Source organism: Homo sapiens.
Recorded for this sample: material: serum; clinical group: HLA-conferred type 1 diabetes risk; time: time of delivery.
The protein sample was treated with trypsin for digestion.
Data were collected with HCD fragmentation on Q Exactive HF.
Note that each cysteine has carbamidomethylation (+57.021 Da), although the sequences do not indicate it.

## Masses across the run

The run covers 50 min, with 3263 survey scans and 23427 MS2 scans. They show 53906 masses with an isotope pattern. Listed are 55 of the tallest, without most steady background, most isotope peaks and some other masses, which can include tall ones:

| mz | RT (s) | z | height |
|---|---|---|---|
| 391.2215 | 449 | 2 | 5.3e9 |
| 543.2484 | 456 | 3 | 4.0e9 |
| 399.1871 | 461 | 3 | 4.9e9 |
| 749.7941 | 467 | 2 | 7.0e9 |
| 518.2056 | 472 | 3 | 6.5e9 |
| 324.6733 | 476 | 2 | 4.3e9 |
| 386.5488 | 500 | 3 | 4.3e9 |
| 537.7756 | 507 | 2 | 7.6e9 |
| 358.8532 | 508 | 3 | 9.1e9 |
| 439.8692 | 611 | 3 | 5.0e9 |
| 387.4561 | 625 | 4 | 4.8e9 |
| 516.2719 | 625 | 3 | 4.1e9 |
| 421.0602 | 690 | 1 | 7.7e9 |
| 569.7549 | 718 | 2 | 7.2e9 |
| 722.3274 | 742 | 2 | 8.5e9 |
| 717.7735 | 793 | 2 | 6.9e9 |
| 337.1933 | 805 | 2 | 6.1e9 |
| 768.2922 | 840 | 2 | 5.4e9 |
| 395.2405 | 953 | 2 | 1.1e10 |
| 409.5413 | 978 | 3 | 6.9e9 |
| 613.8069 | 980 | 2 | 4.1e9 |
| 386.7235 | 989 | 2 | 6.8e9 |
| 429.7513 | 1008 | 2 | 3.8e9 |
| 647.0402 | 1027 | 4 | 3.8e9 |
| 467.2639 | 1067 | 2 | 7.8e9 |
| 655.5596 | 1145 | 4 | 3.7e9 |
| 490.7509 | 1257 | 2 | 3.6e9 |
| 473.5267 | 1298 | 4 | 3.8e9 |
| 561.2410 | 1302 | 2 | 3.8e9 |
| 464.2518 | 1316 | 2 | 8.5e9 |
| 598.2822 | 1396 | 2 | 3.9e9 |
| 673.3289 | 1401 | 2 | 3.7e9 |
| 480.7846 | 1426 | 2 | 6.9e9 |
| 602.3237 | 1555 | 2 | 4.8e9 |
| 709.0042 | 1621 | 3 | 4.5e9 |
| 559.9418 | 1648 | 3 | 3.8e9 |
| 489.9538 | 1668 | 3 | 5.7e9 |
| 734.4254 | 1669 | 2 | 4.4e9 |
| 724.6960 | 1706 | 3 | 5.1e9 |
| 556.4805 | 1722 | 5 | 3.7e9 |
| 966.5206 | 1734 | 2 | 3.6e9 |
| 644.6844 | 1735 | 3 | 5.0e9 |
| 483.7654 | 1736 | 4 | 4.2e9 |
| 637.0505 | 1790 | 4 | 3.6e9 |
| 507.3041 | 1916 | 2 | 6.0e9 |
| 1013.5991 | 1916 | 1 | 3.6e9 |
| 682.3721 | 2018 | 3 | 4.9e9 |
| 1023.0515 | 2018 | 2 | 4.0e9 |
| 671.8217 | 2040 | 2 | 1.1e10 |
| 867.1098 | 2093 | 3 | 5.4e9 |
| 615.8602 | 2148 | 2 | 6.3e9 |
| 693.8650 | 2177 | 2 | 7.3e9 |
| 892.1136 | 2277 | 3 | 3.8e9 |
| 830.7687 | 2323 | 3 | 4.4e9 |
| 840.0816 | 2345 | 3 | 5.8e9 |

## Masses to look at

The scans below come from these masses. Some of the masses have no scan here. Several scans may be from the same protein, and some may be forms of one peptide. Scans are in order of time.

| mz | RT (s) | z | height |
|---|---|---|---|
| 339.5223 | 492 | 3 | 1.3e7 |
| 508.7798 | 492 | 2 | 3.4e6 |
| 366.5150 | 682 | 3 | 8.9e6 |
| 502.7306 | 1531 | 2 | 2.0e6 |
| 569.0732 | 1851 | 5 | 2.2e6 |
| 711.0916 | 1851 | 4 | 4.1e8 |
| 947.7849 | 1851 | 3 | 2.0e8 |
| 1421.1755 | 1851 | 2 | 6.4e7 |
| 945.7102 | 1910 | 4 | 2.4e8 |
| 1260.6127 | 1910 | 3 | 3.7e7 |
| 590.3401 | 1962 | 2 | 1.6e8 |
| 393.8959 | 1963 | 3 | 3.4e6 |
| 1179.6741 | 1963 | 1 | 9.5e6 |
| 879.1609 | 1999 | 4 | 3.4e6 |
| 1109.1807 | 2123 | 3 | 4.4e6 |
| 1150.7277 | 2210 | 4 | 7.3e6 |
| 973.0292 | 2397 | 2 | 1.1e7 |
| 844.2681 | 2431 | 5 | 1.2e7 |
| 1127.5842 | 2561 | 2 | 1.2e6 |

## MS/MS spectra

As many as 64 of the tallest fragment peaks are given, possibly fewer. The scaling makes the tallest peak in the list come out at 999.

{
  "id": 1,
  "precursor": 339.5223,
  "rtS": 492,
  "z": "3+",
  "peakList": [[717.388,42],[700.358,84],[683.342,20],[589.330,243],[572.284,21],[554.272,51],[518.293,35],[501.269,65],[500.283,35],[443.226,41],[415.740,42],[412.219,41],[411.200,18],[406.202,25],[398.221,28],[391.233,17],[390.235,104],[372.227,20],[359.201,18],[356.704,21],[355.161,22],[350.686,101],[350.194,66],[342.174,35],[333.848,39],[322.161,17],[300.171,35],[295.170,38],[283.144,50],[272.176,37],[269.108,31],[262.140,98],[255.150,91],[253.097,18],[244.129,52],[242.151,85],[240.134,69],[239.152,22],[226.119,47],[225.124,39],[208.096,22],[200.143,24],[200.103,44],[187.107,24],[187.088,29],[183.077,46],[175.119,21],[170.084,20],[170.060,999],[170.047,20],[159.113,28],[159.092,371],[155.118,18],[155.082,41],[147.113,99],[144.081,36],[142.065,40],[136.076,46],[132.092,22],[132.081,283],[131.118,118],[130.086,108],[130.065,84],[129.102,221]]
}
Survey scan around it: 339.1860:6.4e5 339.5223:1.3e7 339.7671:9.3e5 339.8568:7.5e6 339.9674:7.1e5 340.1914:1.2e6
Suggested sequence: WLQAQKDK (99%)
Source protein: Leucine-rich alpha-2-glycoprotein (LRG1, P02750)
Annotation:
y1 +K	147.113
y2 +D	262.140
y3 +K	390.235
y4 +Q	518.293
y5 +A	589.330
y5^2+	295.170
y6 +Q	717.388
y6^2+	359.201
y7^2+ +L	415.740
b2 +WL	300.171
y1-18	129.102
y1-17	130.086
y2-18	244.129
y3-18	372.227
y3-17^2+	187.107
y4-18	500.283
y4-17	501.269
y6-17	700.358
y6-18^2+	350.194
y6-17^2+	350.686
b3-17	411.200
a2	272.176
precursor-17^3+	333.848
int AQKD	443.226
immonium W	159.092

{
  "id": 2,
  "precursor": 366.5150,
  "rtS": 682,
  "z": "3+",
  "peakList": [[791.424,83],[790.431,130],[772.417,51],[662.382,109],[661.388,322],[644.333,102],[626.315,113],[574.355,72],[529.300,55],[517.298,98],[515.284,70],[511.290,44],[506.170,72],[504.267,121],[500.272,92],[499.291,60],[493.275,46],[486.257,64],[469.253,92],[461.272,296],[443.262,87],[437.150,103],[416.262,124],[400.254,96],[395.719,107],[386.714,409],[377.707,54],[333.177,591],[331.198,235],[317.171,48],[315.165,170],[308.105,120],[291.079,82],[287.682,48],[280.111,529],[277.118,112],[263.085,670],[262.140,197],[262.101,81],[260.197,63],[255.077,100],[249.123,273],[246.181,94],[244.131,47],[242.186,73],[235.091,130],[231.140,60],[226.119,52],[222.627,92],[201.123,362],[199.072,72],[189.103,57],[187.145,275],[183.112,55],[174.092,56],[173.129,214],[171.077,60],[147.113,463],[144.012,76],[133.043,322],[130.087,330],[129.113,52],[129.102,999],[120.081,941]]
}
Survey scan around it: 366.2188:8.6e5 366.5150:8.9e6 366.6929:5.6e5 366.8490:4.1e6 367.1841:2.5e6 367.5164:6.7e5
Suggested sequence: CFESLKADK (99%)
Source protein: Afamin (AFM, P43652)
Annotation:
y1 +K	147.113
y2 +D	262.140
y3 +A	333.177
y4 +K	461.272
y4^2+	231.140
y5 +L	574.355
y5^2+	287.682
y6 +S	661.388
y6^2+	331.198
y7 +E	790.431
y7^2+	395.719
y8^2+ +F	469.253
b2 +CF	308.105
b3 +E	437.150
y1-18	129.102
y1-17	130.087
y2-18	244.131
y3-18	315.165
y4-18	443.262
y4-17^2+	222.627
y7-18	772.417
y7-18^2+	386.714
b4-18	506.170
a1	133.043
a2	280.111
int SL-28	173.129
int SL-18	183.112
int SL	201.123
int LK	242.186
int FE-28	249.123
int FE	277.118
int SLKA	400.254
immonium F	120.081

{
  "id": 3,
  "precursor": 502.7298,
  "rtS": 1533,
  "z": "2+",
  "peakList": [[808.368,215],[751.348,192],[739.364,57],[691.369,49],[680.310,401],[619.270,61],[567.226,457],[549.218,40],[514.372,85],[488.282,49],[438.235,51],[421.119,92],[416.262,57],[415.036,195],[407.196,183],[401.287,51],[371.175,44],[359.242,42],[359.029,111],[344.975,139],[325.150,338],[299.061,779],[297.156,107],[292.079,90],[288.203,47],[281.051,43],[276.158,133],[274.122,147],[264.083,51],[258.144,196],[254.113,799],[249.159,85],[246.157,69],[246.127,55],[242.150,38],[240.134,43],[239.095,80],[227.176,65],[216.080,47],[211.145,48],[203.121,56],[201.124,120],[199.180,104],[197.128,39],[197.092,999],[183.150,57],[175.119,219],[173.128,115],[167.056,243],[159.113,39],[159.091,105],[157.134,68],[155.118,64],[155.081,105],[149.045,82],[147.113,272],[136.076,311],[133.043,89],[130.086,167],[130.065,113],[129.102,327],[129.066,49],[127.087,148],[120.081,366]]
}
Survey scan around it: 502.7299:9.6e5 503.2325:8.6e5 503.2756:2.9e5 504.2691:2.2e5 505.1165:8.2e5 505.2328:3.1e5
Suggested sequence: VD[Dehydrated]GALCMEK (85%)
Source protein: Hemopexin (HPX, P02790)
Annotation:
y1 +K	147.113
y2 +E	276.158
y3 +M	407.196
y4 +C	567.226
y5 +L	680.310
y6 +A	751.348
y7 +G	808.368
b2 +VD[Dehydrated]	197.092
b3 +G	254.113
b4 +A	325.150
b5 +L	438.235
y1-18	129.102
y1-17	130.086
y2-18	258.144
y4-18	549.218
a4	297.156
int GA	129.066
int GAL	242.150
int LC-28	246.127
int CM-28	264.083
int LC	274.122
int CM	292.079
int CME	421.119
immonium C(cam)	133.043

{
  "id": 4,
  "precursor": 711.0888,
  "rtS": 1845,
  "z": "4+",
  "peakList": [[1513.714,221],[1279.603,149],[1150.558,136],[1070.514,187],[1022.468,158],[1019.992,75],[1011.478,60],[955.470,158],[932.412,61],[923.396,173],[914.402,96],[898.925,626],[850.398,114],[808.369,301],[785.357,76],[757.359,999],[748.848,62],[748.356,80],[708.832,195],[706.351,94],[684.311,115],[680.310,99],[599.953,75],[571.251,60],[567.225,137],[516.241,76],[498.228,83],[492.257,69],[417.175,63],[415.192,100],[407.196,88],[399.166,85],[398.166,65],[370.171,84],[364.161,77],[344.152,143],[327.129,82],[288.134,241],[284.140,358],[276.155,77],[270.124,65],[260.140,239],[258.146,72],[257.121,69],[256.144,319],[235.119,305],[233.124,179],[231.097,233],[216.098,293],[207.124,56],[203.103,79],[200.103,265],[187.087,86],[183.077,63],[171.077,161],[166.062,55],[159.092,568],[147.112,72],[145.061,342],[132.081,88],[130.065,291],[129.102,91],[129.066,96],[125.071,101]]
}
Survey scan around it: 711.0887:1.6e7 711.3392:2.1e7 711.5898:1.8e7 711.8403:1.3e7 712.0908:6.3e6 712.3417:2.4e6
Against scan 3, the neutral mass is about 1836.88 Da heavier. Shared peaks include that scan's y1, y2, y3, y4, y5 and y7.
Suggested sequence: SGAQATWTELPWPHEKVDGALCMEK (99%)
Source protein: Hemopexin (HPX, P02790)
Annotation:
y1 +K	147.112
y2 +E	276.155
y3 +M	407.196
y4 +C	567.225
y5 +L	680.310
y7 +GA	808.369
y8 +D	923.396
y9 +V	1022.468
y10 +K	1150.558
y11 +E	1279.603
y12^2+ +H	708.832
y13 +P	1513.714
y13^2+	757.359
y14^2+ +W	850.398
y15^2+ +P	898.925
y16^2+ +L	955.470
y17^2+ +E	1019.992
y18^2+ +T	1070.514
b2 +SG	145.061
b3 +A	216.098
b5 +QA	415.192
b6 +T	516.241
b9 +WTE	932.412
y1-18	129.102
y2-18	258.146
y13-18^2+	748.356
y13-17^2+	748.848
y17-17^2+	1011.478
b4-17	327.129
b5-17	398.166
b6-18	498.228
b7-18	684.311
b8-18	785.357
b9-18	914.402
int GA	129.066
int AQ	200.103
int TE-28	203.103
int PH-28	207.124
int TE	231.097
int PH	235.119
int PW-28	256.144
int TW-28	260.140
int TW-18	270.124
int PW	284.140
int TW	288.134
int PHE	364.161
int WTE-18	399.166
int WTE	417.175
int PHEK	492.257
int PHEKVD	706.351
immonium W	159.092

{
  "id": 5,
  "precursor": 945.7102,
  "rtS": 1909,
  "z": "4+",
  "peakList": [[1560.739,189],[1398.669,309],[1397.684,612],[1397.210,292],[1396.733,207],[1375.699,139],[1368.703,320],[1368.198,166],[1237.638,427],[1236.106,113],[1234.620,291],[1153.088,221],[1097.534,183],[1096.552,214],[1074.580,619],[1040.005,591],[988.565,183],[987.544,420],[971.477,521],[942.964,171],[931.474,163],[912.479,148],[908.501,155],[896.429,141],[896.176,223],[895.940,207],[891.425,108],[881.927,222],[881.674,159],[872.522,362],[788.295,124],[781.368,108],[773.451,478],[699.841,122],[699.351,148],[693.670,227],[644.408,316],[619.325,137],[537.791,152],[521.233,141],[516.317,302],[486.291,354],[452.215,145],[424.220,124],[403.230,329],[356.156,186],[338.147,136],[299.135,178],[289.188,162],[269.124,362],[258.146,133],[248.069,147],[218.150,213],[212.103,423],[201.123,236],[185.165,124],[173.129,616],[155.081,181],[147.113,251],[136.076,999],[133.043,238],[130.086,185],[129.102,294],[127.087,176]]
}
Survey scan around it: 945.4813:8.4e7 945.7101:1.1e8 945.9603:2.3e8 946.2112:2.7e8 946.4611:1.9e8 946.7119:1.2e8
Suggested sequence: SLGPNSCSANGPGLYLIHGPNLYCYSDVEKLNAAK (99%)
Source protein: Hemopexin (HPX, P02790)
Annotation:
y1 +K	147.113
y2 +A	218.150
y3 +A	289.188
y4 +N	403.230
y5 +L	516.317
y6 +K	644.408
y7 +E	773.451
y8 +V	872.522
y9 +D	987.544
y10 +S	1074.580
y10^2+	537.791
y11 +Y	1237.638
y11^2+	619.325
y12 +C	1397.684
y12^2+	699.351
y13 +Y	1560.739
y16^2+ +PNL	942.964
y17^2+ +G	971.477
y18^2+ +H	1040.005
y18^3+	693.670
y19^2+ +I	1096.552
y20^2+ +L	1153.088
y21^2+ +Y	1234.620
y24^2+ +PGL	1368.198
y24^3+	912.479
y25^3+ +G	931.474
b2 +SL	201.123
b3 +G	258.146
y1-18	129.102
y1-17	130.086
b5-17	452.215
a2	173.129
int GP-28	127.087
int GP	155.081
int PN	212.103
int SC	248.069
int GPN	269.124
int PNS	299.135
int GPNS	356.156
immonium C(cam)	133.043
immonium Y	136.076
y24^2+ isotope	1368.703

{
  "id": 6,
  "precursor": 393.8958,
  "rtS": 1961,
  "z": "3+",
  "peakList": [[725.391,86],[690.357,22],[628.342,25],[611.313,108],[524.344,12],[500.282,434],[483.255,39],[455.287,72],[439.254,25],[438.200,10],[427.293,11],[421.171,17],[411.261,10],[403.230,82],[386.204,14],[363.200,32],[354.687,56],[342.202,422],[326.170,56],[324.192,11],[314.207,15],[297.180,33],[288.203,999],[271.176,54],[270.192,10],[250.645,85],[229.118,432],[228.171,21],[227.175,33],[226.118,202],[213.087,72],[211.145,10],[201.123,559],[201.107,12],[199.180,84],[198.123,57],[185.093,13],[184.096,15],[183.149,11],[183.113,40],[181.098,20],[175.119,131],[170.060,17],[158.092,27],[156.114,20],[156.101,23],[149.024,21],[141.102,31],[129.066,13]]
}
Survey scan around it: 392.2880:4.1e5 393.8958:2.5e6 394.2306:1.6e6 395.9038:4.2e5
Suggested sequence: DLLLPQPDLR (99%)
Source protein: Leucine-rich alpha-2-glycoprotein (LRG1, P02750)
Annotation:
y1 +R	175.119
y2 +L	288.203
y3 +D	403.230
y4 +P	500.282
y4^2+	250.645
y5 +Q	628.342
y6 +P	725.391
y6^2+	363.200
b2 +DL	229.118
b3 +L	342.202
b4 +L	455.287
y1-17	158.092
y2-18	270.192
y2-17	271.176
y3-17	386.204
y4-17	483.255
y5-17	611.313
y6-17^2+	354.687
b3-18	324.192
a2	201.123
a3	314.207
a4	427.293
int LP-28	183.149
int PD-28	185.093
int PQ-28	198.123
int LL-28	199.180
int LP	211.145
int PD	213.087
int PQ	226.118
int LL	227.175
int PDL	326.170
int PQPD	438.200

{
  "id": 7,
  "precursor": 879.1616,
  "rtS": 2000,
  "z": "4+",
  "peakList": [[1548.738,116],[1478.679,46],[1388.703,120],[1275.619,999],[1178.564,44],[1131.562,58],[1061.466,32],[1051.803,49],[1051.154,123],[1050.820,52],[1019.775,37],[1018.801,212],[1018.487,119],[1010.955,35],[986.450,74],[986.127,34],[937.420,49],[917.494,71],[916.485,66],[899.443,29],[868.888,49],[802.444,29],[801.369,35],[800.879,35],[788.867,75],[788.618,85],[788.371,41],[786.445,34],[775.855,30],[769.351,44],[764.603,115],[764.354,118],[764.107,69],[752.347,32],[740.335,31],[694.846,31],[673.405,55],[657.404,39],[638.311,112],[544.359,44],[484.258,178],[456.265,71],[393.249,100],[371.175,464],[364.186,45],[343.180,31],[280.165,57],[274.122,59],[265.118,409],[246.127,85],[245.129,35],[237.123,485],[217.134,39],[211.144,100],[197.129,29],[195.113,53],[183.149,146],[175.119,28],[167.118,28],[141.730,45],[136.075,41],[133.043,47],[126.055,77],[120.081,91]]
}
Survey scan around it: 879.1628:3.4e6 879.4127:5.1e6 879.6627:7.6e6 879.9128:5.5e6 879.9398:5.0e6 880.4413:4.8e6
Suggested sequence: TYVPPPFSQDLFTFHADMCQSQNEELQRK (99%)
Source protein: Afamin (AFM, P43652)
Annotation:
y4	544.359
y5 +E	673.405
y6 +E	802.444
y7 +N	916.485
y9 +SQ	1131.562
y12^2+ +MCQ	775.855
y14^2+ +AD	868.888
y15^2+ +H	937.420
y16^2+ +F	1010.955
y17^2+ +T	1061.466
y24^2+	1478.679
y24^3+	986.127
y25^3+ +P	1018.487
y26^3+ +P	1050.820
y26^4+	788.371
b2 +TY	265.118
b3 +V	364.186
a2	237.123
immonium F	120.081
immonium C(cam)	133.043
immonium Y	136.075
y26^4+ isotope	788.618
y26^4+ 2nd isotope	788.867
y7 isotope	917.494
y26^3+ isotope	1051.154

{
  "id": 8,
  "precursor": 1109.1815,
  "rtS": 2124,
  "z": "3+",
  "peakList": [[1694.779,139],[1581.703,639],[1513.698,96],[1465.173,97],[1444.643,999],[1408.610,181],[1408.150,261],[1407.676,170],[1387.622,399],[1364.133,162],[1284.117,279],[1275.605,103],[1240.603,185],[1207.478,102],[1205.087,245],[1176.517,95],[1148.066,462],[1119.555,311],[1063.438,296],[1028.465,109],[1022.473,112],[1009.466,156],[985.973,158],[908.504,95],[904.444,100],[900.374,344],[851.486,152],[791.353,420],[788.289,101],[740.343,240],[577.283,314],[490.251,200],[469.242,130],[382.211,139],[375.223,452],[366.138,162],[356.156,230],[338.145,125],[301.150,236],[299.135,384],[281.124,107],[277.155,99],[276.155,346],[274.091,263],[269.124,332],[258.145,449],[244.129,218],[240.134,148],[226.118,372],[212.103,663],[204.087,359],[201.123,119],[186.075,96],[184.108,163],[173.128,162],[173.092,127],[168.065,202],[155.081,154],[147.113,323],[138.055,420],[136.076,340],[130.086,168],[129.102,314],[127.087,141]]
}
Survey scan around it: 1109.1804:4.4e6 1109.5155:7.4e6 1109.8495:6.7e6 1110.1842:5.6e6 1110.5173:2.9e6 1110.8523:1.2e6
Suggested sequence: [Carbamyl]-SLGPNSCSANGPGLYLIHGPNLYCYSDVEK (85%)
Source protein: Hemopexin (HPX, P02790)
Annotation:
y1 +K	147.113
y2 +E	276.155
y3 +V	375.223
y4 +D	490.251
y5 +S	577.283
y6 +Y	740.343
y7 +C	900.374
y8 +Y	1063.438
y9 +L	1176.517
y11 +PN	1387.622
y12 +G	1444.643
y13 +H	1581.703
y13^2+	791.353
y14 +I	1694.779
y15^2+ +L	904.444
y16^2+ +Y	985.973
y19^2+ +PGL	1119.555
y20^2+ +G	1148.066
y21^2+ +N	1205.087
y22^2+ +A	1240.603
y23^2+ +S	1284.117
y24^2+ +C	1364.133
b2 +[Carbamyl]-SL	244.129
b3 +G	301.150
y1-18	129.102
y1-17	130.086
y2-18	258.145
y23-17^2+	1275.605
b2-18	226.118
int GP-28	127.087
int GP	155.081
int PN-28	184.108
int PN	212.103
int GPN	269.124
int LY	277.155
int PNS-18	281.124
int PNS	299.135
int GPNS	356.156
int LGPN	382.211
immonium Y	136.076

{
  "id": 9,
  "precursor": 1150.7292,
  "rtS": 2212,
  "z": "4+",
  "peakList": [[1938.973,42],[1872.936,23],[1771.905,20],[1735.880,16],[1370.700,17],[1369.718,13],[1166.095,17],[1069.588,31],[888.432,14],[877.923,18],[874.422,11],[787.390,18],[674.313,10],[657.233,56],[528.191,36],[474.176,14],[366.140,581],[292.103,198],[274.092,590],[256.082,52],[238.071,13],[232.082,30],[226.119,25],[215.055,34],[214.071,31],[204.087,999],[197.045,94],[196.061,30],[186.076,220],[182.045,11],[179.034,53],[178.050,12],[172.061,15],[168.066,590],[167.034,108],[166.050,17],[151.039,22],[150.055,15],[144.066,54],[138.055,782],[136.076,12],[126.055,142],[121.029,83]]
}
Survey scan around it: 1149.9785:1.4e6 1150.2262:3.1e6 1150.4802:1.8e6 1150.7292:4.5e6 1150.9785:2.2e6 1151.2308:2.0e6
Suggested sequence: ALPQPQNVTSLLGCTH, glycosylated (about 2864 Da of glycan, composition uncertain) (90%)
Source protein: Hemopexin (HPX, P02790)
Annotation:
y4	474.176
y7 +SLL	787.390
y8 +T	888.432
HexNAc fragment	138.055
HexNAc fragment	144.066
HexNAc-2H2O	168.066
HexNAc-H2O	186.076
HexNAc	204.087
HexHexNAc	366.140
Hex2HexNAc	528.191
Y0	1735.880
Y1	1938.973
int PQ	226.119

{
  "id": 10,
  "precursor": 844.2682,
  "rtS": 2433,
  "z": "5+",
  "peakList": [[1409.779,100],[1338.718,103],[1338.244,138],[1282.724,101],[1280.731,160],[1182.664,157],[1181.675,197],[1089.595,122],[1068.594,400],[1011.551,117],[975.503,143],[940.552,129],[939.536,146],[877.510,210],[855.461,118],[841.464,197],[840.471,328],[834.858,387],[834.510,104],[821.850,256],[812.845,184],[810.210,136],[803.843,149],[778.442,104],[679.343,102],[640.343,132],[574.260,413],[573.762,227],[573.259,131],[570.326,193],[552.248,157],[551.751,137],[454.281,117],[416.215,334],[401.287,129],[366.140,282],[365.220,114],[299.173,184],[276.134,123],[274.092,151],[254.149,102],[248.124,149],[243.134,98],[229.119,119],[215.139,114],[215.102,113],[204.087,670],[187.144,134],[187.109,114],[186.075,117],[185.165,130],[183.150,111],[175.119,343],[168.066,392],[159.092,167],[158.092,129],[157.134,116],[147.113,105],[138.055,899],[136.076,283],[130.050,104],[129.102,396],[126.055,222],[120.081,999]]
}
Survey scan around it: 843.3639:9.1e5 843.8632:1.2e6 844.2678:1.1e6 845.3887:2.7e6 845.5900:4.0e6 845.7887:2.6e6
Suggested sequence: NALTGLPPGLFQASATLDTLVLKENQLEVLEVSWLHGLK as its M+2 isotope (90%)
Source protein: Leucine-rich alpha-2-glycoprotein (LRG1, P02750)
Annotation:
y1 +K	147.113
y4 +HGL	454.281
y7 +SWL	840.471
y8 +V	939.536
y9 +E	1068.594
y10 +L	1181.675
y11 +V	1280.731
y12 +E	1409.779
y17^2+	1011.551
b3 +NAL	299.173
b6 +TGL	570.326
y1-18	129.102
b26-18^2+	1338.244
b26-17^2+	1338.718
a2	158.092
int GLPP	365.220
int PPGLFQ	640.343
immonium F	120.081
immonium W	159.092

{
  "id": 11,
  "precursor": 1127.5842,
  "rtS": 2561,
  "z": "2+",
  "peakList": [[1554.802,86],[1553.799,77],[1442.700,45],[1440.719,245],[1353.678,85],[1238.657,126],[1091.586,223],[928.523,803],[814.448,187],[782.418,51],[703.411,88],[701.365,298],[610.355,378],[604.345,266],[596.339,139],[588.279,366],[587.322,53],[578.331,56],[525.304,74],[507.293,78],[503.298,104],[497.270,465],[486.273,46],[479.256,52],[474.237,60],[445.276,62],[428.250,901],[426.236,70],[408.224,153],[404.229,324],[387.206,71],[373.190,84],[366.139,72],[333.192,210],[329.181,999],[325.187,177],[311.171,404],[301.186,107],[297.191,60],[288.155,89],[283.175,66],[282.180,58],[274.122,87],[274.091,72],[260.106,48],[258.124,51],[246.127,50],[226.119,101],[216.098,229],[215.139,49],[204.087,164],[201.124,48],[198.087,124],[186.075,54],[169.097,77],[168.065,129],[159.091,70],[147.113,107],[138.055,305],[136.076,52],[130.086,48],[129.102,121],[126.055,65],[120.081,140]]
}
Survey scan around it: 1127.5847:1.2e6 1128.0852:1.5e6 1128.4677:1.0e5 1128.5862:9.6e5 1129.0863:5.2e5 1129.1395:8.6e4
Suggested sequence: [Carbamyl]-ATLVCLISDFYPGAVTVAWK (90%)
Source protein: Immunoglobulin lambda-1 light chain (P0DOX8) (or a close relative)
Annotation:
y1 +K	147.113
y2 +W	333.192
y3 +A	404.229
y4 +V	503.298
y5 +T	604.345
y6 +V	703.411
y9 +PGA	928.523
y10 +Y	1091.586
y11 +F	1238.657
y12 +D	1353.678
y13 +S	1440.719
y14 +I	1553.799
b2 +[Carbamyl]-AT	216.098
b3 +L	329.181
b4 +V	428.250
b5 +C	588.279
b6 +L	701.365
b7 +I	814.448
y1-18	129.102
y1-17	130.086
y3-17	387.206
y4-17	486.273
y5-17	587.322
b2-18	198.087
b3-18	311.171
a3	301.186
int IS	201.124
int TL	215.139
int PGA	226.119
int CL-28	246.127
int AW	258.124
int VC	260.106
int CL	274.122
int PGAV	325.187
int LVC	373.190
int PGAVT	426.236
int TLVC	474.237
int PGAVTV	525.304
immonium F	120.081
immonium Y	136.076
immonium W	159.091
y14 isotope	1554.802

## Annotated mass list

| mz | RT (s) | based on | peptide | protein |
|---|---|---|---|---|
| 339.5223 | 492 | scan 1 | WLQAQKDK | LRG1 |
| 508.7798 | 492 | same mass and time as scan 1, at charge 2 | WLQAQKDK | LRG1 |
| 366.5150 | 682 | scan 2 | CFESLKADK | AFM |
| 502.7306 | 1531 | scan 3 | VD[Dehydrated]GALCMEK | HPX |
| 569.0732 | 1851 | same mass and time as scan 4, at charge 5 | SGAQATWTELPWPHEKVDGALCMEK | HPX |
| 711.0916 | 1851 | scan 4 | SGAQATWTELPWPHEKVDGALCMEK | HPX |
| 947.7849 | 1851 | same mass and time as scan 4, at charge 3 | SGAQATWTELPWPHEKVDGALCMEK | HPX |
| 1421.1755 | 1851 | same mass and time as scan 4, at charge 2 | SGAQATWTELPWPHEKVDGALCMEK | HPX |
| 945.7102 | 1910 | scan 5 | SLGPNSCSANGPGLYLIHGPNLYCYSDVEKLNAAK | HPX |
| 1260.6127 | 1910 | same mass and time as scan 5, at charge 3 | SLGPNSCSANGPGLYLIHGPNLYCYSDVEKLNAAK | HPX |
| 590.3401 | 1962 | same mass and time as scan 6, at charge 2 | DLLLPQPDLR | LRG1 |
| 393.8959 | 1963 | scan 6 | DLLLPQPDLR | LRG1 |
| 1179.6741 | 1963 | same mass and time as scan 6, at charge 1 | DLLLPQPDLR | LRG1 |
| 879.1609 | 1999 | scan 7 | TYVPPPFSQDLFTFHADMCQSQNEELQRK | AFM |
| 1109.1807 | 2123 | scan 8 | [Carbamyl]-SLGPNSCSANGPGLYLIHGPNLYCYSDVEK | HPX |
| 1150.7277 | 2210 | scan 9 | ALPQPQNVTSLLGCTH with an N-glycan of about 2864 Da, composition not settled | HPX |
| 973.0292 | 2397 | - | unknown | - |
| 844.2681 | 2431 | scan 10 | NALTGLPPGLFQASATLDTLVLKENQLEVLEVSWLHGLK as its M+2 isotope | LRG1 |
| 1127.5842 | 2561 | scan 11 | [Carbamyl]-ATLVCLISDFYPGAVTVAWK | Immunoglobulin lambda-1 light chain (P0DOX8) (or a close relative) |

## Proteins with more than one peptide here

- Scans 1, 6 and 10: 3 peptides of Leucine-rich alpha-2-glycoprotein (LRG1, P02750). These scans cover residues 126-164, 230-239 and 313-320 of its 347 residues.
- Scans 2 and 7: 2 peptides of Afamin (AFM, P43652). These scans cover residues 509-546 of its 599 residues.
- Scans 3, 4, 5, 8 and 9: 5 peptides of Hemopexin (HPX, P02790). These scans cover residues 387-462 of its 462 residues.